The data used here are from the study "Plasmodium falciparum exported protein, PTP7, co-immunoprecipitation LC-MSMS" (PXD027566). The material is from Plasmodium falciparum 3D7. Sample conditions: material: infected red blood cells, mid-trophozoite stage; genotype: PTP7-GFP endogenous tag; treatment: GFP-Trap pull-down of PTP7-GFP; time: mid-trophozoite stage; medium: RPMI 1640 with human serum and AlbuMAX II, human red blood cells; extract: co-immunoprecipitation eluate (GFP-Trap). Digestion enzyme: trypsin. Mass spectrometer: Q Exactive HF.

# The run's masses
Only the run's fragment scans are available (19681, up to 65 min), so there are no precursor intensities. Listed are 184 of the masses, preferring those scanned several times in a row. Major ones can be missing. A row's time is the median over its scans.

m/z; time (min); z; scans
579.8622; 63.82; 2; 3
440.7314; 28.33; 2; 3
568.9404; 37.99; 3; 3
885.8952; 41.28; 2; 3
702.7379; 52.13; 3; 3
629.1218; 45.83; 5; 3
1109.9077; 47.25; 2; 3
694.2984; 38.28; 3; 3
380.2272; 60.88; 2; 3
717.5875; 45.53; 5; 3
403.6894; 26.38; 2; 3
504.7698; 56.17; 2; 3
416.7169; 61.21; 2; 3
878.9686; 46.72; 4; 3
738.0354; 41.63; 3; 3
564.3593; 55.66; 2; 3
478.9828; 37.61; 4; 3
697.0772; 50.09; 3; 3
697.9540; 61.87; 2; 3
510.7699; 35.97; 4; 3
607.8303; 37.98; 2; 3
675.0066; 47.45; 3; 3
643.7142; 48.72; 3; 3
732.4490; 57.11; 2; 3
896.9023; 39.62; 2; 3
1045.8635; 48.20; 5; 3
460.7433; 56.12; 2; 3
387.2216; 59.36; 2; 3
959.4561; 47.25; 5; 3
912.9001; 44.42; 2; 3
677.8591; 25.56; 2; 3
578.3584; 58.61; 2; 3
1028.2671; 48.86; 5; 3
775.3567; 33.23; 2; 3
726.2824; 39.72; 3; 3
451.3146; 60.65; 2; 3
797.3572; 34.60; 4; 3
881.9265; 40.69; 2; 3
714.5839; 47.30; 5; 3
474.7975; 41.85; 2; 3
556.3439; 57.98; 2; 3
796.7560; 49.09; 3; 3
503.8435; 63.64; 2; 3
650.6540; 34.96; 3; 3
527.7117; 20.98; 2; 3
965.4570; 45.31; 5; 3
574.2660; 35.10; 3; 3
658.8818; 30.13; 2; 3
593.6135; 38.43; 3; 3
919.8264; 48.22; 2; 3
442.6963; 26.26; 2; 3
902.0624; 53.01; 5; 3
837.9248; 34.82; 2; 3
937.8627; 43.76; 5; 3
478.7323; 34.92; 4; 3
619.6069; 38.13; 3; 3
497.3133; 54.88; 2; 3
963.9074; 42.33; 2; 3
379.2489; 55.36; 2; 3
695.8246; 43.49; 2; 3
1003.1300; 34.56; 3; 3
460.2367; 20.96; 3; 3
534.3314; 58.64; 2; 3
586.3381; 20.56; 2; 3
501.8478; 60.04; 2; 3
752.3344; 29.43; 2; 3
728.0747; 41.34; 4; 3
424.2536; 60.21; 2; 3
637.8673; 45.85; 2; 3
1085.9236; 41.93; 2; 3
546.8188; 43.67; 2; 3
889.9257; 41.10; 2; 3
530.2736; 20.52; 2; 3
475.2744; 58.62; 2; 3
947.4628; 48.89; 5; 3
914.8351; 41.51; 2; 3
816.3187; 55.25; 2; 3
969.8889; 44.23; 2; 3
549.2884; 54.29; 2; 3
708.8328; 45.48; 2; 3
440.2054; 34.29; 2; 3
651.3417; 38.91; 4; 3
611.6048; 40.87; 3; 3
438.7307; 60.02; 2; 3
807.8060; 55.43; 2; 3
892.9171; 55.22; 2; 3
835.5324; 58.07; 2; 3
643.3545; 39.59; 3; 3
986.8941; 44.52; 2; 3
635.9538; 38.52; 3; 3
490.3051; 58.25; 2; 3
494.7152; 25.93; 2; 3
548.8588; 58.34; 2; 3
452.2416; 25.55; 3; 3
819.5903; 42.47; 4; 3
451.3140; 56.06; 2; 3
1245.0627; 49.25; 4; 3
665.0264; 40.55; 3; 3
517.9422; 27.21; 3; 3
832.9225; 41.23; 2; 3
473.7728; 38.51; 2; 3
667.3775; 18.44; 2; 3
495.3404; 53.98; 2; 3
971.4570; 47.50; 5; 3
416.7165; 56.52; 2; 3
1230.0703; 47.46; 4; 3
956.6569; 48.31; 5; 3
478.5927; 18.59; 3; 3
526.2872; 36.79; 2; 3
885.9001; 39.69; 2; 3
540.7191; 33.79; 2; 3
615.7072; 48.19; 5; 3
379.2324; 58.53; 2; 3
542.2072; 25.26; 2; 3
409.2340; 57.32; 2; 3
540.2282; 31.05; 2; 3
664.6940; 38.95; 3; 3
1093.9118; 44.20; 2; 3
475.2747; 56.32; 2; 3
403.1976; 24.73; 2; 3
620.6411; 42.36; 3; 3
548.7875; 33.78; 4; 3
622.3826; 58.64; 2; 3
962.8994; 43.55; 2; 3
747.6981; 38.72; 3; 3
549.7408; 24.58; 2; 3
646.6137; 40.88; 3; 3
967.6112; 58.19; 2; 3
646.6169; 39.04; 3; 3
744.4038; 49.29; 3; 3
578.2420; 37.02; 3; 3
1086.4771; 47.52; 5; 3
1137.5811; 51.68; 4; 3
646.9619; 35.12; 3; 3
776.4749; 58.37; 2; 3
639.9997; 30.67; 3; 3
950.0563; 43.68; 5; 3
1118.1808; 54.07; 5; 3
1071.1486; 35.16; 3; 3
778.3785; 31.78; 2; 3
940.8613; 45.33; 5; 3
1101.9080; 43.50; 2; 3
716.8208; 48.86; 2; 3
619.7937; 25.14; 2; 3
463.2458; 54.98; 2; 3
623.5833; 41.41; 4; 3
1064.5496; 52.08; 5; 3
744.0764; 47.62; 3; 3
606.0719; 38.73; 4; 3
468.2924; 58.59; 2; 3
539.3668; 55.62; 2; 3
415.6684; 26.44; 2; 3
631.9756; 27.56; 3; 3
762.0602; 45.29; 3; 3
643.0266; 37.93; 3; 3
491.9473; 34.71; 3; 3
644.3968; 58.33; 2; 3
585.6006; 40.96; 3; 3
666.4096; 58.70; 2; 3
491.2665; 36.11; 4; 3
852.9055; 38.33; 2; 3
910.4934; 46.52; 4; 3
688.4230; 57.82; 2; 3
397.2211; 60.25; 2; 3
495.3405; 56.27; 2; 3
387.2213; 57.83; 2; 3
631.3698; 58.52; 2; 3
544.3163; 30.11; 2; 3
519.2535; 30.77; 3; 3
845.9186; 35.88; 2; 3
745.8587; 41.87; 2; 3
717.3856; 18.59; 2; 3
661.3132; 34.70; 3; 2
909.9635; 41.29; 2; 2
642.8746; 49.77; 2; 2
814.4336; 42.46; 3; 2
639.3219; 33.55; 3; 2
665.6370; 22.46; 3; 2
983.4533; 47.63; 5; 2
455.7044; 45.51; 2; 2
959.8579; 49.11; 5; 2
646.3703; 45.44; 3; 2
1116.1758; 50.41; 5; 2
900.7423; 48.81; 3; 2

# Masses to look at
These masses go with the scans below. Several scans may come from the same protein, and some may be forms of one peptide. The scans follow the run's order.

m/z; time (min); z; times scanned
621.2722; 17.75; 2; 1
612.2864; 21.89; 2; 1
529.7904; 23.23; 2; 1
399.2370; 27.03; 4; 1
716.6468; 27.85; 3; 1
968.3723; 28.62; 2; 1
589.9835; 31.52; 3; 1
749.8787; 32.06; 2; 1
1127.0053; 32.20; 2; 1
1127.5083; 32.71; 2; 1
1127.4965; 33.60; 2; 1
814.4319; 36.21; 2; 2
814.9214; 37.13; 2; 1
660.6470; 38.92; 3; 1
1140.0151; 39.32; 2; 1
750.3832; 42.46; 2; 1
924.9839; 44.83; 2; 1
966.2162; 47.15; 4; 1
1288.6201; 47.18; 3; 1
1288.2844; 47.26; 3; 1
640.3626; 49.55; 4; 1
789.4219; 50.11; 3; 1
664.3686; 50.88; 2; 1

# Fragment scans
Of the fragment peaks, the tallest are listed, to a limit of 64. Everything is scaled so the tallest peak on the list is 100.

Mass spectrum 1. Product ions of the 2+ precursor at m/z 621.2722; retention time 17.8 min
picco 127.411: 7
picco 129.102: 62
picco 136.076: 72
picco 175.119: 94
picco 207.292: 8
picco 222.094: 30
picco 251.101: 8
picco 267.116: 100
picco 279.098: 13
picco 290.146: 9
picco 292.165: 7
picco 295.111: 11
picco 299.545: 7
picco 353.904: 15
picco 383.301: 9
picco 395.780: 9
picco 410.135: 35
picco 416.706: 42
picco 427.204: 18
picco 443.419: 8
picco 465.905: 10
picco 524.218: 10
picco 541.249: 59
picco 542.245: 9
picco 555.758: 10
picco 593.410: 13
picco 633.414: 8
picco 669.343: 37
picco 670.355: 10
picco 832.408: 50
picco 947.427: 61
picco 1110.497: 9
Assignments: immonium Y 136.076, y1 175.119, internal YD-28 251.101, a2 267.116, internal YD 279.098, y2 290.146, internal YK 292.165, b2 295.111, b3 410.135, y6^2 416.706, y3 427.204, y4-17 524.218, y4 541.249, y8^2 555.758, y5 669.343, y6 832.408, y7 947.427, y8 1110.497
First choice: MYDYKNHDR, confident, 99%
From: Thioredoxin-related protein, putative (PF3D7_1352500, Q8IDH5)

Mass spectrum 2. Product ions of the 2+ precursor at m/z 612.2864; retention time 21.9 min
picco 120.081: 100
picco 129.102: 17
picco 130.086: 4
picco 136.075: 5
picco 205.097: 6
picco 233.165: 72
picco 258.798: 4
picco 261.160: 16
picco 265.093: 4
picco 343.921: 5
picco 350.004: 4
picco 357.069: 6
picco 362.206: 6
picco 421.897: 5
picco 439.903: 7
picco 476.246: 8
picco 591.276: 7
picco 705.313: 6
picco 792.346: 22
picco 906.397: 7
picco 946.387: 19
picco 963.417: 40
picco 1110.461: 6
Assignments: immonium F 120.081, y1-18 129.102, y1-17 130.086, internal FG 205.097, a2 233.165, b2 261.160, y3 362.206, y4 476.246, y5 591.276, y6 705.313, y7 792.346, y8 906.397, y9-17 946.387, y9 963.417, y10 1110.461
First choice: LFGNSNDNNTK, confident, 99%
From: ribose-phosphate diphosphokinase (PF3D7_1327800, Q8IE40)

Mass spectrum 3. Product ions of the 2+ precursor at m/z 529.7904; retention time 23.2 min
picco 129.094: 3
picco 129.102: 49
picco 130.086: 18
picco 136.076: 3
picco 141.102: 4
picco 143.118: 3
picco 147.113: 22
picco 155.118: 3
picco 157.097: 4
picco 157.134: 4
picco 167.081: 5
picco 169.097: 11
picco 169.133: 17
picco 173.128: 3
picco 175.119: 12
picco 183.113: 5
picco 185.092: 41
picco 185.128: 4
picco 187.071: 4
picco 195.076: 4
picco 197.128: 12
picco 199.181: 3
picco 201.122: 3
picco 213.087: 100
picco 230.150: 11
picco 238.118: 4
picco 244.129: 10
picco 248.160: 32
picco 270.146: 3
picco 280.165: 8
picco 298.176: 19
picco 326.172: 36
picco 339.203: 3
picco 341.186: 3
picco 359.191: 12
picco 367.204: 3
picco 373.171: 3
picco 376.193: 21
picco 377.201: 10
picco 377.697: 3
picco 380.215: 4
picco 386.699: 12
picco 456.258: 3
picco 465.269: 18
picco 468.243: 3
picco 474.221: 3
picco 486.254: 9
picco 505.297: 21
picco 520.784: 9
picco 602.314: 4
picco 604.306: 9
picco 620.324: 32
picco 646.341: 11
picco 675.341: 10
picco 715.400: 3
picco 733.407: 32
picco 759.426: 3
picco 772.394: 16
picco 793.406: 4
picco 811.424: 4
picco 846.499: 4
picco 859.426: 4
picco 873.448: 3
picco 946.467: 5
Assignments: y1-18 129.102, y1-17 130.086, y1 147.113, a2 185.092, b2-18 195.076, b2 213.087, y2-18 230.150, internal DK 244.129, y2 248.160, a3 298.176, b3 326.172, y3-18 359.191, y6^2 367.204, internal DKE 373.171, y3 377.201, internal DKET 474.221, internal IDKE 486.254, y4 505.297, precursor-18^2 520.784, y5-18 602.314, y5 620.324, y6-18 715.400, y6 733.407, b7-18 793.406, b7 811.424, y7 846.499
First choice: [+26.0157]-EGLIDKETK, probable, 85%; else other, unlikely, 15%
From: 40S ribosomal protein S24 (PF3D7_0519400, Q8I3R6)

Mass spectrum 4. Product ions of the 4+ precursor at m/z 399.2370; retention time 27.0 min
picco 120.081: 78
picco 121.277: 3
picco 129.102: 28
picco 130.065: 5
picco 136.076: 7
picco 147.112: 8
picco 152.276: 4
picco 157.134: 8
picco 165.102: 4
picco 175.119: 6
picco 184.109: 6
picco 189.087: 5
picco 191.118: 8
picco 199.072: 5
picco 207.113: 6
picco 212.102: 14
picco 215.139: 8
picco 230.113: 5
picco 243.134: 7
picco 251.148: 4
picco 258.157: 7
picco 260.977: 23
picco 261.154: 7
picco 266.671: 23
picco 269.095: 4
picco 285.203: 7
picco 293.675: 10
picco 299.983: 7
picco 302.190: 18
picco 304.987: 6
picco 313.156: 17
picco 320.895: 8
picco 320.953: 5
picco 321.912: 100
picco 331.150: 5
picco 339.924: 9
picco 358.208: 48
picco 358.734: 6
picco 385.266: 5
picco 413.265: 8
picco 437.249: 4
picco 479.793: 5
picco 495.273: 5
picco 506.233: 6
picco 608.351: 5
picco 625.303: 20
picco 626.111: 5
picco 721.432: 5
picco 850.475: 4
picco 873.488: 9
Assignments: immonium F 120.081, y1-18 129.102, y1 147.112, y2 261.154, b2 285.203, y3 358.208, a3 385.266, b3 413.265, b7^2 437.249, y4 495.273, y5 608.351, y6 721.432, y7 850.475, b7 873.488
First choice: RKQFALEILHPNK, confident, 99%
From: 40S ribosomal protein S24 (PF3D7_0519400, Q8I3R6)

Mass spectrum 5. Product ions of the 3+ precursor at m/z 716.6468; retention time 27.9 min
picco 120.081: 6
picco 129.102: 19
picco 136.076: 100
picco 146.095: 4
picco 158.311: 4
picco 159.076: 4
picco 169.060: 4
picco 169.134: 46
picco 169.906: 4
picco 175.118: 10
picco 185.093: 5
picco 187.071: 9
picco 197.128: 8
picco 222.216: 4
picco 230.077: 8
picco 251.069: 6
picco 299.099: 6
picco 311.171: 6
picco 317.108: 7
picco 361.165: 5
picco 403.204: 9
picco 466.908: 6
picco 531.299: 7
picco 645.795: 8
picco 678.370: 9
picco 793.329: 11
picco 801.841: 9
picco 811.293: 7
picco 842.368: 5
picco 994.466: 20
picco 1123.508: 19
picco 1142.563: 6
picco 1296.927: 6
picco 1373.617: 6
Assignments: immonium F 120.081, immonium Y 136.076, a2 159.076, b2-18 169.060, internal PV-28 169.134, y1 175.118, b2 187.071, internal PV 197.128, internal ND 230.077, internal NDS-18 299.099, internal PVN 311.171, internal NDS 317.108, y3 403.204, y4 531.299, y5 678.370, y13-17^2 793.329, y13^2 801.841, y14-18^2 842.368, y8 994.466, y9 1123.508, y11 1373.617
First choice: EGYPVNDSYESNDFKNNR, confident, 99%
From: ribose-phosphate diphosphokinase (PF3D7_1327800, Q8IE40)

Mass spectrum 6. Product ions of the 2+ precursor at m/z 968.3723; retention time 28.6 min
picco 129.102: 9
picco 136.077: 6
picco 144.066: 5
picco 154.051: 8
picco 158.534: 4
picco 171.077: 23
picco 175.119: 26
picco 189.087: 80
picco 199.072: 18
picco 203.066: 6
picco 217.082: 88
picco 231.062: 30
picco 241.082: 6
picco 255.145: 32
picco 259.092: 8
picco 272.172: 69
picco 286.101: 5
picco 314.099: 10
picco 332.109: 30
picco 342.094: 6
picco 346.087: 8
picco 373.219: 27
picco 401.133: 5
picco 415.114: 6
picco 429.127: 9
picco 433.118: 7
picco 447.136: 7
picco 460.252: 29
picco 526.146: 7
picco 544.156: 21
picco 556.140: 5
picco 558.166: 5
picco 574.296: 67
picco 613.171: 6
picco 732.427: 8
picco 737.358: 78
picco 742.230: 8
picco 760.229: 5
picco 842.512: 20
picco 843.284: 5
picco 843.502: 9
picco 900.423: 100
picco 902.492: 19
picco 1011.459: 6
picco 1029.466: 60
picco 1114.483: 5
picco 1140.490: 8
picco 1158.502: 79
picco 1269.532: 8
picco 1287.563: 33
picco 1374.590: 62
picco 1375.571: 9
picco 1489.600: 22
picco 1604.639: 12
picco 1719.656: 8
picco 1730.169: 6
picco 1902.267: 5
Assignments: immonium Y 136.077, y1 175.119, a2 189.087, b2-18 199.072, internal DS 203.066, b2 217.082, internal DD 231.062, internal EE-18 241.082, y2-17 255.145, internal EE 259.092, y2 272.172, b3-18 314.099, b3 332.109, internal DDD 346.087, y3 373.219, b4-18 429.127, internal DDDS 433.118, b4 447.136, y4 460.252, b5-18 544.156, y5 574.296, y6 737.358, b7-18 760.229, y7 900.423, y8-18 1011.459, y8 1029.466, y9-18 1140.490, y9 1158.502, y10-18 1269.532, y10 1287.563, y11 1374.590, y12 1489.600, y13 1604.639, y14 1719.656
First choice: SEDDDSEEEYYNSTPR, confident, 99%
From: EMP1 trafficking protein-7 (PTP7, O97336)

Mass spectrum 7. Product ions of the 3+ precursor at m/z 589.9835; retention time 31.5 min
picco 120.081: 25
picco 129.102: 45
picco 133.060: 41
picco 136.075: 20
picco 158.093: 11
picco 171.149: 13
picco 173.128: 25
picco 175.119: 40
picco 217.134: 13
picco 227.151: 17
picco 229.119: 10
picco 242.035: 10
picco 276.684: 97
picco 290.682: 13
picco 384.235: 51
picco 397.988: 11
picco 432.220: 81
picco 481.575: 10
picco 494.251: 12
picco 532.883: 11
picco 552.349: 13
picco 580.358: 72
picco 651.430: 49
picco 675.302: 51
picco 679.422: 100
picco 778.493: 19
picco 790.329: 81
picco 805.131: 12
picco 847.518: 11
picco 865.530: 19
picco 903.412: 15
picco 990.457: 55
Assignments: y1-17 158.093, y1 175.119, internal ID 229.119, b5^2 290.682, b3 384.235, y4 432.220, b5 580.358, a6 651.430, y6 675.302, b6 679.422, b7 778.493, y7 790.329, b8-18 847.518, b8 865.530, y8 903.412, y9 990.457
First choice: LRNPVVVSIDNEGAER, confident, 99%
From: ribose-phosphate diphosphokinase (PF3D7_1327800, Q8IE40)

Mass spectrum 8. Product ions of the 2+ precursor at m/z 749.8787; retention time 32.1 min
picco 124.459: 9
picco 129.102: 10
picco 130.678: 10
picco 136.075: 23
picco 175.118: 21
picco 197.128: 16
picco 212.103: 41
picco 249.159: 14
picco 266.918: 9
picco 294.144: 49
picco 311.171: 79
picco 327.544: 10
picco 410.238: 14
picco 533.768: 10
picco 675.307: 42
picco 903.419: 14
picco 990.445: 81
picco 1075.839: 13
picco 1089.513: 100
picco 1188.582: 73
Compared with scan 7, this peptide measures about 269.19 Da lighter. Shared peaks include scan 7's y1, y6, y8 and y9. Moved by the same mass: that scan's b5 to 311.171 (b3 here), b6 to 410.238 (b4 here).
Assignments: y1 175.118, internal PV 197.128, b2 212.103, b3-17 294.144, b3 311.171, b4 410.238, y6 675.307, y8 903.419, y9 990.445, y10 1089.513, y11 1188.582
First choice: NPVVVSIDNEGAER, confident, 99%
From: ribose-phosphate diphosphokinase (PF3D7_1327800, Q8IE40)

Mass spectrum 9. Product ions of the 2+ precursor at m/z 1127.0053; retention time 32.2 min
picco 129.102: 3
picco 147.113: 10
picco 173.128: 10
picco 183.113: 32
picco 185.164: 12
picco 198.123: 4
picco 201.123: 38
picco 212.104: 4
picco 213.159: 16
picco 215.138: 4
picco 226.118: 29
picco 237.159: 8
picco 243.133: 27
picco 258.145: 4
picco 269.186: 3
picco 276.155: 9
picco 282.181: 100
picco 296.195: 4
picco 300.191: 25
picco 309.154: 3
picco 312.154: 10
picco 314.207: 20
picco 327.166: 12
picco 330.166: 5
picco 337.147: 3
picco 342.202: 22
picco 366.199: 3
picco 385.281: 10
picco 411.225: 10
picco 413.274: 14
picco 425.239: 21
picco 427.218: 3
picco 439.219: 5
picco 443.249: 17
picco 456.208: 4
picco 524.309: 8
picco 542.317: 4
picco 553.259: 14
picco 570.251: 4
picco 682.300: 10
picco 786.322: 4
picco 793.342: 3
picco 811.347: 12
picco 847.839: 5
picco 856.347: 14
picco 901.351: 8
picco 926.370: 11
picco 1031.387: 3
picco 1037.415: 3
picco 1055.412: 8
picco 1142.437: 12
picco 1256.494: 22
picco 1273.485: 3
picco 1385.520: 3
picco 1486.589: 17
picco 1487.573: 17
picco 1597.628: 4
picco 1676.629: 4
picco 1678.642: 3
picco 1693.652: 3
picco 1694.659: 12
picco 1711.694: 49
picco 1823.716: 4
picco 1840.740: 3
Assignments: y1-18 129.102, y1 147.113, a2 173.128, b2-18 183.113, internal VL-28 185.164, internal PQ-28 198.123, b2 201.123, internal VL 213.159, internal LE-28 215.138, internal PQ 226.118, internal LE 243.133, y2-18 258.145, y2 276.155, b3-18 282.181, internal TVL-18 296.195, b3 300.191, internal PQT-18 309.154, internal TVL 314.207, internal PQT 327.166, internal VLE 342.202, a4 385.281, b4 413.274, y3 439.219, internal TVLE 443.249, internal EPQT 456.208, b5-18 524.309, b5 542.317, y4 553.259, internal PQTEN 570.251, y5 682.300, y6-18 793.342, y6 811.347, y14-17^2 847.839, y14^2 856.347, y7 926.370, y8-18 1037.415, y8 1055.412, y9 1142.437, y10 1256.494, y11 1385.520, y12 1486.589, y13-17 1597.628, y14-18 1693.652, y14-17 1694.659, y14 1711.694, y15-17 1823.716, y15 1840.740
First choice: VTVLEPQTENSEDEENYEK, confident, 99%
From: EMP1 trafficking protein-7 (PTP7, O97336)

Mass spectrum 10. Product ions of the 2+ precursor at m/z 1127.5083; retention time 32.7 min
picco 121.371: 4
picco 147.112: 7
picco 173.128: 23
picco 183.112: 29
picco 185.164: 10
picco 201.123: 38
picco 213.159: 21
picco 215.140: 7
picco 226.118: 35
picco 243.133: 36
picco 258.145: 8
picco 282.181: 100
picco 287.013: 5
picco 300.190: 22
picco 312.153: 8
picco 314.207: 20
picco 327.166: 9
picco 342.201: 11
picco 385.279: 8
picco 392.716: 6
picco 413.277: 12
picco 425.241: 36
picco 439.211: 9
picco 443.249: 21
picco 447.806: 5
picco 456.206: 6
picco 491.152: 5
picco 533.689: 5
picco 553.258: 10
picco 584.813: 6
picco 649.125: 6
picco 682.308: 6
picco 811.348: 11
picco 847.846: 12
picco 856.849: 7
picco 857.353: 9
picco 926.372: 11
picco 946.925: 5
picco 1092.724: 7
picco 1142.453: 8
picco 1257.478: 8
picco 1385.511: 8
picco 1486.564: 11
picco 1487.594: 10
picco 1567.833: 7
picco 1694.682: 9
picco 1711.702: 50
Assignments: y1 147.112, a2 173.128, b2-18 183.112, internal VL-28 185.164, b2 201.123, internal VL 213.159, internal LE-28 215.140, internal PQ 226.118, internal LE 243.133, y2-18 258.145, b3-18 282.181, b3 300.190, internal TVL 314.207, internal PQT 327.166, internal VLE 342.201, a4 385.279, b4 413.277, y3 439.211, internal TVLE 443.249, internal EPQT 456.206, y4 553.258, y5 682.308, y6 811.348, y14-17^2 847.846, y7 926.372, y9 1142.453, y11 1385.511, y12 1486.564, y14-17 1694.682, y14 1711.702
First choice: VTVLEPQTENSEDEENYEK isolated at M+1, confident, 99%
From: EMP1 trafficking protein-7 (PTP7, O97336)

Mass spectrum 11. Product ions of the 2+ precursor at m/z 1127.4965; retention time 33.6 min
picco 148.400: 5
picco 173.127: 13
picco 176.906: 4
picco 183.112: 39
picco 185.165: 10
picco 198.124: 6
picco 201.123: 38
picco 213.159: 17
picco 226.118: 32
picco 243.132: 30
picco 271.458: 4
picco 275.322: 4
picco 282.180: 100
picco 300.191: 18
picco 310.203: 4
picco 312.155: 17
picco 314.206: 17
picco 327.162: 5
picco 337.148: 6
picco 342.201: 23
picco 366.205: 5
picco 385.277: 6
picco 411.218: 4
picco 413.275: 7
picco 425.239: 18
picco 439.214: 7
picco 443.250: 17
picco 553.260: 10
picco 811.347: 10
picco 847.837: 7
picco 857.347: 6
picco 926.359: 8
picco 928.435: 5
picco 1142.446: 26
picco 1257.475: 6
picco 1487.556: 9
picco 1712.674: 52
Against scan 9, the neutral mass is about 0.98 Da heavier. Shared peaks include that scan's b2, b3, b4, y3, y4, y6 and y9. Moved by the same mass: that scan's y10 to 1257.475, y12 to 1487.556, y14 to 1712.674.
Assignments: a2 173.127, b2-18 183.112, internal VL-28 185.165, internal PQ-28 198.124, b2 201.123, internal VL 213.159, internal PQ 226.118, internal LE 243.132, b3-18 282.180, b3 300.191, internal TVL 314.206, internal VLE 342.201, a4 385.277, b4 413.275, y3 439.214, internal TVLE 443.250, y4 553.260, y6 811.347, y14-18^2 847.837, y9 1142.446, y10 1257.475, y12 1487.556, y14 1712.674
First choice: VTVLEPQTEN[+0.9840]SEDEENYEK, confident, 99%
From: EMP1 trafficking protein-7 (PTP7, O97336)

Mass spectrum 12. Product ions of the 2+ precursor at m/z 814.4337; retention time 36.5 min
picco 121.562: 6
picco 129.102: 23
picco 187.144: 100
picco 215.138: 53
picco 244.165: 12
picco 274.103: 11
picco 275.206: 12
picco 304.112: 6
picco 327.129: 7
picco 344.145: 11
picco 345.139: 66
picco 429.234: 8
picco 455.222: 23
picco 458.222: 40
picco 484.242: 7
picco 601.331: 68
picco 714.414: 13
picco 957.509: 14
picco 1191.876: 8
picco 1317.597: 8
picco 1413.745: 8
Assignments: y1-18 129.102, a2 187.144, b2 215.138, y2 275.206, internal PND 327.129, internal VDE 344.145, b4 429.234, internal PNDK 455.222, y5 601.331, y6 714.414, y8 957.509, y12 1413.745
First choice: TIVDELNELPNDKK, probable, 90%
From: EMP1 trafficking protein-7 (PTP7, O97336)

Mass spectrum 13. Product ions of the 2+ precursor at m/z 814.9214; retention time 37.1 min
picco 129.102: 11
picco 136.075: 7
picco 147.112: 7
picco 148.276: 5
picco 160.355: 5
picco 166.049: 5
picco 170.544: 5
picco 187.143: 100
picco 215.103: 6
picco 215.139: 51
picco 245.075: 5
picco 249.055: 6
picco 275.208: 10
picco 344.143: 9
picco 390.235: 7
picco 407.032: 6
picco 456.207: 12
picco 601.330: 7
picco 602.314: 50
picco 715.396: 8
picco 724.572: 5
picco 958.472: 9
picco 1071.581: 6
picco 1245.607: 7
Compared with scan 12, the neutral mass is about 0.98 Da heavier. The peaks in common include that scan's b2 and y2. Shifted by that mass: scan 12's y5 to 602.314, y6 to 715.396.
Assignments: y1-18 129.102, y1 147.112, a2 187.143, internal VD 215.103, b2 215.139, internal DE 245.075, y2 275.208, internal VDE 344.143, y3 390.235, internal PN[+0.9840]DK 456.207, y5 602.314, y6 715.396
First choice: TIVDELNELPN[+0.9840]DKK, confident, 98%
From: EMP1 trafficking protein-7 (PTP7, O97336)

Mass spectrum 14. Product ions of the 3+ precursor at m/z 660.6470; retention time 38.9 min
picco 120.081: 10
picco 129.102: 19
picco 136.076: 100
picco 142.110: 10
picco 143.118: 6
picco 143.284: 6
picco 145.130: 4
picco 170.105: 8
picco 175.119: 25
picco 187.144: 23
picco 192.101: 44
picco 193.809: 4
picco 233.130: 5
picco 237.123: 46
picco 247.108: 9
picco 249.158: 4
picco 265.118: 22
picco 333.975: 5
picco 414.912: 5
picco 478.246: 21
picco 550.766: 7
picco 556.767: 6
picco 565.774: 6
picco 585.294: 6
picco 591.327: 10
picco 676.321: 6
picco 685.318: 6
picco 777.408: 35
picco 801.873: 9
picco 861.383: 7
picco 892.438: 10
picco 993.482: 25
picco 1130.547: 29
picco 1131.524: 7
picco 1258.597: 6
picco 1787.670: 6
Assignments: immonium Y 136.076, y1 175.119, a2 237.123, b2-18 247.108, b2 265.118, y4 478.246, y9-18^2 556.767, y9^2 565.774, y5 591.327, y11-17^2 685.318, y6 777.408, y13^2 801.873, y7 892.438, y8 993.482, y9 1130.547, y10 1258.597
First choice: YTITDQQHTDWITCVR, confident, 99%
From: Receptor for activated c kinase (PF3D7_0826700, Q8IBA0)

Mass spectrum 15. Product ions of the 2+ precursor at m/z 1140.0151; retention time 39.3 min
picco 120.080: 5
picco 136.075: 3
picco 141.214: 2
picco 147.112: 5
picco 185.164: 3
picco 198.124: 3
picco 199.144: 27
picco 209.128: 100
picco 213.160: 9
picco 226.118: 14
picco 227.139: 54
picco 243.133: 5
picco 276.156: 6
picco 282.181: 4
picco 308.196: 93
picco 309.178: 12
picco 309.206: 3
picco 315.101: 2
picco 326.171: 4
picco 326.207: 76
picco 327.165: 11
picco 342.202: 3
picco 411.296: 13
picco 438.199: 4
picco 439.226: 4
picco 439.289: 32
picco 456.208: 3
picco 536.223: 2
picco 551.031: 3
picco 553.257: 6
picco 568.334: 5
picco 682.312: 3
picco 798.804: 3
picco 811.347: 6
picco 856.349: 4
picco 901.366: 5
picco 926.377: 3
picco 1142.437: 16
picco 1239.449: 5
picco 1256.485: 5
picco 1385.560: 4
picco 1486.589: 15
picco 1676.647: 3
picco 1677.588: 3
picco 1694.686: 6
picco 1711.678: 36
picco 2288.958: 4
Relative to scan 9, this peptide measures about 26.02 Da heavier. The peaks in common include that scan's y5, y6, y7, y9, y10, y12, y14 and y14^2. Shifted by that mass: scan 9's b2 to 227.139, b3 to 326.207, b4 to 439.289, b5 to 568.334.
Assignments: immonium Y 136.075, y1 147.112, internal VL-28 185.164, internal PQ-28 198.124, a2 199.144, b2-18 209.128, internal VL 213.160, internal PQ 226.118, b2 227.139, internal LE 243.133, y2 276.156, b3-18 308.196, b3 326.207, internal PQT 327.165, internal VLE 342.202, a4 411.296, y3 439.226, b4 439.289, internal EPQT 456.208, y4 553.257, b5 568.334, y5 682.312, y13-18^2 798.804, y6 811.347, y14^2 856.349, y7 926.377, y9 1142.437, y10-17 1239.449, y10 1256.485, y11 1385.560, y12 1486.589, y14-17 1694.686, y14 1711.678
First choice: [+26.0157]-VTVLEPQTENSEDEENYEK, probable, 90%
From: EMP1 trafficking protein-7 (PTP7, O97336)

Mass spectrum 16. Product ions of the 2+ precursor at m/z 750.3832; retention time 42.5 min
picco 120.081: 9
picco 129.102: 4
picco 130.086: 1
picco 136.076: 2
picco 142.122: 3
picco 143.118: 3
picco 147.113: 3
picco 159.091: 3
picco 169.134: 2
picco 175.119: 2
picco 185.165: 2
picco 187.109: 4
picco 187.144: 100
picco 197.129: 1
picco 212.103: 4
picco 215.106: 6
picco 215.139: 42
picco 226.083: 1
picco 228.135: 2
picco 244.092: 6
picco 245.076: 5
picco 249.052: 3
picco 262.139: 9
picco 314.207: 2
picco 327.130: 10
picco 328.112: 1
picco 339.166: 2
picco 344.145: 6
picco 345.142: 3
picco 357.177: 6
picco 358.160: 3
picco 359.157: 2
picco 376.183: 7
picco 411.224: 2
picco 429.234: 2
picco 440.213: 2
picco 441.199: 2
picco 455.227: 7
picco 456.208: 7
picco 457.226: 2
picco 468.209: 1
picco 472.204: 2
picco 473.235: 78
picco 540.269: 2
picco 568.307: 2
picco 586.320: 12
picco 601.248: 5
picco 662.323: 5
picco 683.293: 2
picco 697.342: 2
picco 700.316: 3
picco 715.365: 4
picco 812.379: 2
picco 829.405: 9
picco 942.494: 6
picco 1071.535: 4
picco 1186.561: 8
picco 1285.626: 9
Against scan 12, this peptide measures about 128.10 Da lighter. The peaks in common include that scan's b2 and b4. Moved by the same mass: that scan's y5 to 473.235 (y4 here), y6 to 586.320 (y5 here), y8 to 829.405 (y7 here), y12 to 1285.626 (y11 here).
Assignments: y1-18 129.102, y1-17 130.086, y1 147.113, a2 187.144, b2-18 197.129, internal PN 212.103, b2 215.139, internal NE-18 226.083, internal LN 228.135, internal NE 244.092, internal DE 245.076, y2 262.139, b3 314.207, internal PND 327.130, internal ELN-18 339.166, internal VDE 344.145, internal ELN 357.177, internal DEL 358.160, y3-17 359.157, y3 376.183, b4-18 411.224, b4 429.234, internal LPND 440.213, y4-18 455.227, y4-17 456.208, internal DELN 472.204, y4 473.235, b5-18 540.269, y5-18 568.307, y5 586.320, y6 715.365, y7-17 812.379, y7 829.405, y8 942.494, y9 1071.535, y10 1186.561, y11 1285.626
First choice: TIVDELNELPNDK, confident, 99%
From: EMP1 trafficking protein-7 (PTP7, O97336)

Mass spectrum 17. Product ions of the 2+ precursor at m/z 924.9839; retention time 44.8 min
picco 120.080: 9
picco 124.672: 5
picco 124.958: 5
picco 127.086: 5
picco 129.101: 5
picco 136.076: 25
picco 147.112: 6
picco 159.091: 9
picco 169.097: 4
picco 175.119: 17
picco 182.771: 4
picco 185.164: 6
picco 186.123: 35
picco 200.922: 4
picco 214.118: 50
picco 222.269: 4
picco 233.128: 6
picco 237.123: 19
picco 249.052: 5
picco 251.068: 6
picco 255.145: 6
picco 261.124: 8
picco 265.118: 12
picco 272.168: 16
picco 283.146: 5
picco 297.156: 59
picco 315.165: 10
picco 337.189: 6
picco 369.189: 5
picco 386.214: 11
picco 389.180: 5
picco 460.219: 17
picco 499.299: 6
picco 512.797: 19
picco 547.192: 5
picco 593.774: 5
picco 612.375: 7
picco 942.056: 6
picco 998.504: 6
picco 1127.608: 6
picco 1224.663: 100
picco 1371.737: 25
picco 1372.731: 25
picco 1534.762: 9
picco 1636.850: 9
Assignments: immonium F 120.080, immonium Y 136.076, y1 175.119, a2 186.123, b2 214.118, internal TY-28 237.123, y2-17 255.145, internal TY 265.118, y2 272.168, b3-18 297.156, b3 315.165, y3-17 369.189, y3 386.214, b4-18 460.219, y4 499.299, y5 612.375, y10 1127.608, y11 1224.663, y12 1371.737, y12+i 1372.731
First choice: NVTYFPSNSNILLNPR, confident, 99%
From: Prohibitin (PF3D7_0829200, Q8IBC3)

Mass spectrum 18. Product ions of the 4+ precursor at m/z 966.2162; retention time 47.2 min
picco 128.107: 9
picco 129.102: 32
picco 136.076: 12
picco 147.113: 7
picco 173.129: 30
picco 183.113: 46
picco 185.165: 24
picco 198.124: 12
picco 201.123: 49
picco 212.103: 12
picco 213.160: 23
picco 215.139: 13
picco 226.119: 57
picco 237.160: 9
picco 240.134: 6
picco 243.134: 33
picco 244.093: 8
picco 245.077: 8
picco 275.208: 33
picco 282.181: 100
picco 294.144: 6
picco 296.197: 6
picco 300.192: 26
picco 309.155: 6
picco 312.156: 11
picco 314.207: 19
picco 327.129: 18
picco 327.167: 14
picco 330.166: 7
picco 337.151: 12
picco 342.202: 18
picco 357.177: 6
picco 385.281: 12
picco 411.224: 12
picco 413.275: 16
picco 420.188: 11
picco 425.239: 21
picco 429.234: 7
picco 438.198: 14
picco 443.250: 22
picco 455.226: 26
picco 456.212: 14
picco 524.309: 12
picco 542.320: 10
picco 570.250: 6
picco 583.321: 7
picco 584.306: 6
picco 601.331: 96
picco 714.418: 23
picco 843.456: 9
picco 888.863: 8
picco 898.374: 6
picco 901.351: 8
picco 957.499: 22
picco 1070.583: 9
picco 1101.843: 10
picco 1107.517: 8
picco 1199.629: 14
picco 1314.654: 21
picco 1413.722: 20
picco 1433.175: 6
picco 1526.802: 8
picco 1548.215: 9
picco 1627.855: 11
Relative to scan 9, the neutral mass is about 1608.84 Da heavier. The peaks in common include scan 9's b2, b3, b4, b5 and y1.
Assignments: y1-18 129.102, immonium Y 136.076, y1 147.113, a2 173.129, b2-18 183.113, internal VL-28 185.165, internal PQ-28 198.124, b2 201.123, internal PN 212.103, internal VL 213.160, internal TI 215.139, internal PQ 226.119, internal LE 243.134, internal EN 244.093, internal ED 245.077, y2 275.208, b3-18 282.181, internal TVL-18 296.197, b3 300.192, internal PQT-18 309.155, internal TVL 314.207, internal PND 327.129, internal PQT 327.167, internal VLE 342.202, internal ELN 357.177, a4 385.281, b4 413.275, internal TIVD 429.234, internal TVLE 443.250, internal PNDK 455.226, internal EPQT 456.212, b5-18 524.309, b5 542.320, internal PQTEN 570.250, y5-18 583.321, y5-17 584.306, y5 601.331, y6 714.418, y7 843.456, y8 957.499, y9 1070.583, y28^3 1107.517, y10 1199.629, y11 1314.654, y12 1413.722, y24^2 1433.175, y13 1526.802, y26^2 1548.215, y14 1627.855
First choice: VTVLEPQTENSEDEENYEKTIVDELNELPNDKK, confident, 99%
From: EMP1 trafficking protein-7 (PTP7, O97336)

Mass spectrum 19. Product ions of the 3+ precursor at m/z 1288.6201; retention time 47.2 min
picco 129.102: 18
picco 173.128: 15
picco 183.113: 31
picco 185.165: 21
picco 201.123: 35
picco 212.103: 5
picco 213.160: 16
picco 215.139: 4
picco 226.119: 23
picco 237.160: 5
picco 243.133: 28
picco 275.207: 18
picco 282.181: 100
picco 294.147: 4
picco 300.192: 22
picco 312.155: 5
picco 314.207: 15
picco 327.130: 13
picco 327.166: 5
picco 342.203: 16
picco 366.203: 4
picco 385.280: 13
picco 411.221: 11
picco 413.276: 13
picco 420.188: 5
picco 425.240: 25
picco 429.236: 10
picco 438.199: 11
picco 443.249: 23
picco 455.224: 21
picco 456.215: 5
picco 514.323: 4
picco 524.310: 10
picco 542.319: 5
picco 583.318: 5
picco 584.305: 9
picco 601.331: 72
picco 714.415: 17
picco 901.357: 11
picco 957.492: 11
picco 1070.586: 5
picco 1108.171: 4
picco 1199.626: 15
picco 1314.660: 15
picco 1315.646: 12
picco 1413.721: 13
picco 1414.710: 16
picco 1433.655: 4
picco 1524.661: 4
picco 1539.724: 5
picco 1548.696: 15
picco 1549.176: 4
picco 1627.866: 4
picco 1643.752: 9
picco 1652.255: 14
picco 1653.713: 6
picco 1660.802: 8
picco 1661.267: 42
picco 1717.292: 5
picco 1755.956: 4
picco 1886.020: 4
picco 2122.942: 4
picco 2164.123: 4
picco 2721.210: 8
Assignments: y1-18 129.102, a2 173.128, b2-18 183.113, internal VL-28 185.165, b2 201.123, internal PN 212.103, internal VL 213.160, internal TI 215.139, internal PQ 226.119, internal LE 243.133, y2 275.207, b3-18 282.181, b3 300.192, internal TVL 314.207, internal PND 327.130, internal PQT 327.166, internal VLE 342.203, a4 385.280, b4 413.276, internal TIVD 429.236, internal TVLE 443.249, internal PNDK 455.224, a5 514.323, b5-18 524.310, b5 542.319, y5-18 583.318, y5-17 584.305, y5 601.331, y6 714.415, y8 957.492, y9 1070.586, y10 1199.626, y11 1314.660, y12 1413.721, y24^2 1433.655, y26^2 1548.696, y14 1627.866, y28-18^2 1652.255, y28^2 1661.267, y15 1755.956
First choice: VTVLEPQTENSEDEEN[+0.9840]YEKTIVDELNELPNDKK isolated at M+1, possible, 45%; else VTVLEPQTEN[+0.9840]SEDEENYEKTIVDELNELPNDKK isolated at M+1, possible, 45%
From: EMP1 trafficking protein-7 (PTP7, O97336)

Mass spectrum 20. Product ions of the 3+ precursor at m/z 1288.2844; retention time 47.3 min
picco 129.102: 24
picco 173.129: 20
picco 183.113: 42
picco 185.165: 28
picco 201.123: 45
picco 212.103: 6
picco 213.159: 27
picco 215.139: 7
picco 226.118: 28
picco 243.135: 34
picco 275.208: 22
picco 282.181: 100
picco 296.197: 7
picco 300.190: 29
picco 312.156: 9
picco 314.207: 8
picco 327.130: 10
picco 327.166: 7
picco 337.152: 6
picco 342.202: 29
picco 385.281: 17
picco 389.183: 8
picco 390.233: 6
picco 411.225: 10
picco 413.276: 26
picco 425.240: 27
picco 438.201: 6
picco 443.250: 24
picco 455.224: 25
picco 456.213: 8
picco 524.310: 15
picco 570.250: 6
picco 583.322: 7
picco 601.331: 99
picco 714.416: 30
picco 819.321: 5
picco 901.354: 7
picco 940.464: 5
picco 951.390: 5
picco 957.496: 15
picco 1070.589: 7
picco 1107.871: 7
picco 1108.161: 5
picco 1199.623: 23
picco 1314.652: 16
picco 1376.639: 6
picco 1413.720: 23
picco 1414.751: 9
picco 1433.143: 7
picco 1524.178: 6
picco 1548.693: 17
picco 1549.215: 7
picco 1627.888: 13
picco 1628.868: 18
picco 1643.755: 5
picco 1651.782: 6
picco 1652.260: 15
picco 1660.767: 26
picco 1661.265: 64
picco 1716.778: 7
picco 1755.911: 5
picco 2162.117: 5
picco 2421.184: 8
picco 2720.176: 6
Relative to scan 18, this peptide measures about 1.00 Da heavier. The peaks in common include that scan's y2, y5, y6, y8, y9, y10, y11 and y12. Shifted by that mass, divided by the ion's charge: scan 18's y26^2 to 1548.693.
Assignments: y1-18 129.102, a2 173.129, b2-18 183.113, internal VL-28 185.165, b2 201.123, internal PN 212.103, internal VL 213.159, internal TI 215.139, internal PQ 226.118, internal LE 243.135, y2 275.208, b3-18 282.181, internal TVL-18 296.197, b3 300.190, internal TVL 314.207, internal PND 327.130, internal PQT 327.166, internal VLE 342.202, a4 385.281, y3 390.233, b4 413.276, internal TVLE 443.250, internal PNDK 455.224, b5-18 524.310, internal PQTEN 570.250, y5-18 583.322, y5 601.331, y6 714.416, y8-17 940.464, y8 957.496, y9 1070.589, y10 1199.623, y11 1314.652, y23^2 1376.639, y12 1413.720, y26^2 1548.693, y28-18^2 1652.260, y28^2 1661.265, y29-18^2 1716.778, y20 2421.184
First choice: VTVLEPQTENSEDEEN[+0.9840]YEKTIVDELNELPNDKK, possible, 60%; else VTVLEPQTENSEDEENYEKTIVDELNELPNDKK isolated at M+1, unlikely, 25%; else VTVLEPQTEN[+0.9840]SEDEENYEKTIVDELNELPNDKK, unlikely, 5%
Either deamidation, or the instrument picked a heavier isotope.
From: EMP1 trafficking protein-7 (PTP7, O97336)

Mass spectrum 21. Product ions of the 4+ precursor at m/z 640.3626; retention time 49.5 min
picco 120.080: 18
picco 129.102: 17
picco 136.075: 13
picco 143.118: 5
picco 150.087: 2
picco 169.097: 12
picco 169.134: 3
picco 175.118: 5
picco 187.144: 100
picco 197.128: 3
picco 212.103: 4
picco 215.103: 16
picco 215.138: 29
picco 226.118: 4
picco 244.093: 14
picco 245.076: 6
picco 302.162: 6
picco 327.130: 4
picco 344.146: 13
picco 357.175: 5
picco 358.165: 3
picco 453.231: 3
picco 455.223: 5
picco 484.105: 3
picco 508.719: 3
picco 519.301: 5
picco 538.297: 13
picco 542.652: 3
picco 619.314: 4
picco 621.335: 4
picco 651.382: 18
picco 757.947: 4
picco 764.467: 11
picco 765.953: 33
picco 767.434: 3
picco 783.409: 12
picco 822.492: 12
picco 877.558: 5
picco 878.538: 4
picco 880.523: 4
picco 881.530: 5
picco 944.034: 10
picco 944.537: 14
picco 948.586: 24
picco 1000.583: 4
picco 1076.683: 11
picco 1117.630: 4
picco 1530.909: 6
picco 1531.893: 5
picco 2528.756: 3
Assignments: immonium Y 136.075, y1 175.118, a2 187.144, b2-18 197.128, internal PN 212.103, internal VD 215.103, b2 215.138, internal NE 244.093, internal DE 245.076, internal PND 327.130, internal VDE 344.146, internal ELN 357.175, internal PNDK 455.223, y4 538.297, y5 651.382, y6 764.467, y13^2 765.953, y14^2 822.492, y7 877.558, y16^2 944.034, y16^2+i 944.537, y8 948.586, y17^2 1000.583, y9 1076.683, y13 1530.909
First choice: TIVDELNELPNDKKALILSYIR isolated at M+1, confident, 99%
From: EMP1 trafficking protein-7 (PTP7, O97336)

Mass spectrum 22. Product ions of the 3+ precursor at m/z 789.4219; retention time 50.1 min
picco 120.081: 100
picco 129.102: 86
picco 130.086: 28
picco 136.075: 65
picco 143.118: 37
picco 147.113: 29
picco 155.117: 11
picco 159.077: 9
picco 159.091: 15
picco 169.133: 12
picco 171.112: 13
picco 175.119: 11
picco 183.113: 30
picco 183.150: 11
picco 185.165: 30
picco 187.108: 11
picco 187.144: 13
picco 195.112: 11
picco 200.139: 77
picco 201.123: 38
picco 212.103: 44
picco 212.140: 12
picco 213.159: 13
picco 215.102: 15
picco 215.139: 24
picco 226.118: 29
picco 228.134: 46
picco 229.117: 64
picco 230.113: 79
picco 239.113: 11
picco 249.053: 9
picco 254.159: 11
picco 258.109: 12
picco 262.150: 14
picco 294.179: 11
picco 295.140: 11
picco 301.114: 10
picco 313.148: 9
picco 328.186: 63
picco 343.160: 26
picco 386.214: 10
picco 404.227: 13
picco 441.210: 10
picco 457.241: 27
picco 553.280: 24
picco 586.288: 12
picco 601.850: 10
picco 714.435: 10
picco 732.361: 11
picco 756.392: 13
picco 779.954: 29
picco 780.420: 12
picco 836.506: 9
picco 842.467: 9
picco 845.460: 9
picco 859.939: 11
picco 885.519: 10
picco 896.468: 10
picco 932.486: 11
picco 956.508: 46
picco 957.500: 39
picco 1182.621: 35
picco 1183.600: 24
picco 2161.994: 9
Assignments: immonium F 120.081, y1-18 129.102, y1-17 130.086, immonium Y 136.075, y1 147.113, y2 294.179, internal PQS-18 295.140, internal PQS 313.148, b3-18 386.214, b3 404.227, y3 457.241, internal PPLMN 553.280, y4 586.288, y6 756.392, b7 842.467, y16^2 932.486, b8 956.508, precursor^2 1182.621
First choice: KFQPPLMNINPQSLAVEYFK isolated at M+2, probable, 85%; else other, unlikely, 15%
From: ribose-phosphate diphosphokinase (PF3D7_1327800, Q8IE40)

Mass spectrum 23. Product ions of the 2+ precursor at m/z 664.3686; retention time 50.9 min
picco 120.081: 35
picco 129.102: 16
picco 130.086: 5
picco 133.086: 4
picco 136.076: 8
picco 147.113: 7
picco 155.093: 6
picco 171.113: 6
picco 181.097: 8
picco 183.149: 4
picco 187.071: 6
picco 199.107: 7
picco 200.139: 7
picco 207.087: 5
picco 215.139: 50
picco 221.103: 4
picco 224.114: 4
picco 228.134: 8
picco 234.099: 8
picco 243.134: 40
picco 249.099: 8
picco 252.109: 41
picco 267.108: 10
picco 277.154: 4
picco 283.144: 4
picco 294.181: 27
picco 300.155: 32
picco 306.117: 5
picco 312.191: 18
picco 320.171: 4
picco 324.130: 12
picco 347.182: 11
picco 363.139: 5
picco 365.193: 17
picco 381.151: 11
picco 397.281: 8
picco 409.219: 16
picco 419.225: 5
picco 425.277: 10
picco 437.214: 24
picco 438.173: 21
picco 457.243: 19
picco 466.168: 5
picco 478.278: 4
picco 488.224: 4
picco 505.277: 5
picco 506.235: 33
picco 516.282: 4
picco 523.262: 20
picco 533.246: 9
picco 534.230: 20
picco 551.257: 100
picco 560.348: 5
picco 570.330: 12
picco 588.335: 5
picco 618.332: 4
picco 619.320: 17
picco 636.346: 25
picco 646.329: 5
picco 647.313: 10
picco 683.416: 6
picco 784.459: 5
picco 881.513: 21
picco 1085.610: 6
Assignments: immonium F 120.081, y1-18 129.102, y1-17 130.086, immonium Y 136.076, y1 147.113, a2 215.139, b2 243.134, y2-17 277.154, y2 294.181, b3 300.155, internal PTL 312.191, internal PTLL 425.277, y3 457.243, y4 570.330, internal PTLLY 588.335, y5 683.416, y6 784.459, y7 881.513, y9 1085.610
First choice: IEGFPTLLYFK, confident, 99%
From: Thioredoxin-related protein, putative (PF3D7_1352500, Q8IDH5)

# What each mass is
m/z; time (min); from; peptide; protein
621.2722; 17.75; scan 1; MYDYKNHDR; Thioredoxin-related protein, putative (Q8IDH5)
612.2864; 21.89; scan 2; LFGNSNDNNTK; ribose-phosphate diphosphokinase (Q8IE40)
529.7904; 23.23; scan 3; [+26.0157]-EGLIDKETK; 40S ribosomal protein S24 (Q8I3R6)
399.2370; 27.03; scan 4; RKQFALEILHPNK; 40S ribosomal protein S24 (Q8I3R6)
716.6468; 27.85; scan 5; EGYPVNDSYESNDFKNNR; ribose-phosphate diphosphokinase (Q8IE40)
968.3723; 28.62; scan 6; SEDDDSEEEYYNSTPR; PTP7
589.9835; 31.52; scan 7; LRNPVVVSIDNEGAER; ribose-phosphate diphosphokinase (Q8IE40)
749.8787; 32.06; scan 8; NPVVVSIDNEGAER; ribose-phosphate diphosphokinase (Q8IE40)
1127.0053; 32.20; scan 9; VTVLEPQTENSEDEENYEK; PTP7
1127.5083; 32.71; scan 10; VTVLEPQTENSEDEENYEK isolated at M+1; PTP7
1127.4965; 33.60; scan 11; VTVLEPQTEN[+0.9840]SEDEENYEK; PTP7
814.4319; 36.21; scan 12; TIVDELNELPNDKK; PTP7
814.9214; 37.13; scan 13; TIVDELNELPN[+0.9840]DKK; PTP7
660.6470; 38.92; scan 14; YTITDQQHTDWITCVR; Receptor for activated c kinase (Q8IBA0)
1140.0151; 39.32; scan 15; [+26.0157]-VTVLEPQTENSEDEENYEK; PTP7
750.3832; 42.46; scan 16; TIVDELNELPNDK; PTP7
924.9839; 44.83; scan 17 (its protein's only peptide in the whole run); NVTYFPSNSNILLNPR; Prohibitin (Q8IBC3) (rests on one peptide)
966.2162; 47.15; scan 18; VTVLEPQTENSEDEENYEKTIVDELNELPNDKK; PTP7
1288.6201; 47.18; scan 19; VTVLEPQTENSEDEEN[+0.9840]YEKTIVDELNELPNDKK isolated at M+1 (uncertain); PTP7
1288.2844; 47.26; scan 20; VTVLEPQTENSEDEEN[+0.9840]YEKTIVDELNELPNDKK (uncertain); PTP7
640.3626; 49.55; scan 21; TIVDELNELPNDKKALILSYIR isolated at M+1; PTP7
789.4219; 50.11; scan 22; KFQPPLMNINPQSLAVEYFK isolated at M+2; ribose-phosphate diphosphokinase (Q8IE40)
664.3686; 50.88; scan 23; IEGFPTLLYFK; Thioredoxin-related protein, putative (Q8IDH5)

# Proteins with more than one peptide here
- Scans 1 and 23: 2 peptides of Thioredoxin-related protein, putative (PF3D7_1352500, Q8IDH5). These scans cover residues 97-107 and 111-119 of its 208 residues.
- Scans 2, 5, 7, 8 and 22: 5 peptides of ribose-phosphate diphosphokinase (PF3D7_1327800, Q8IE40). These scans cover residues 135-145, 320-339, 343-358 and 390-407 of its 560 residues.
- Scans 3 and 4: 2 peptides of 40S ribosomal protein S24 (PF3D7_0519400, Q8I3R6). These scans cover residues 20-32 and 95-103 of its 133 residues.
- Scans 6, 9, 10, 11, 12, 13, 15, 16, 18, 19, 20 and 21: 6 peptides of EMP1 trafficking protein-7 (PTP7, O97336). These scans cover residues 126-182 of its 317 residues.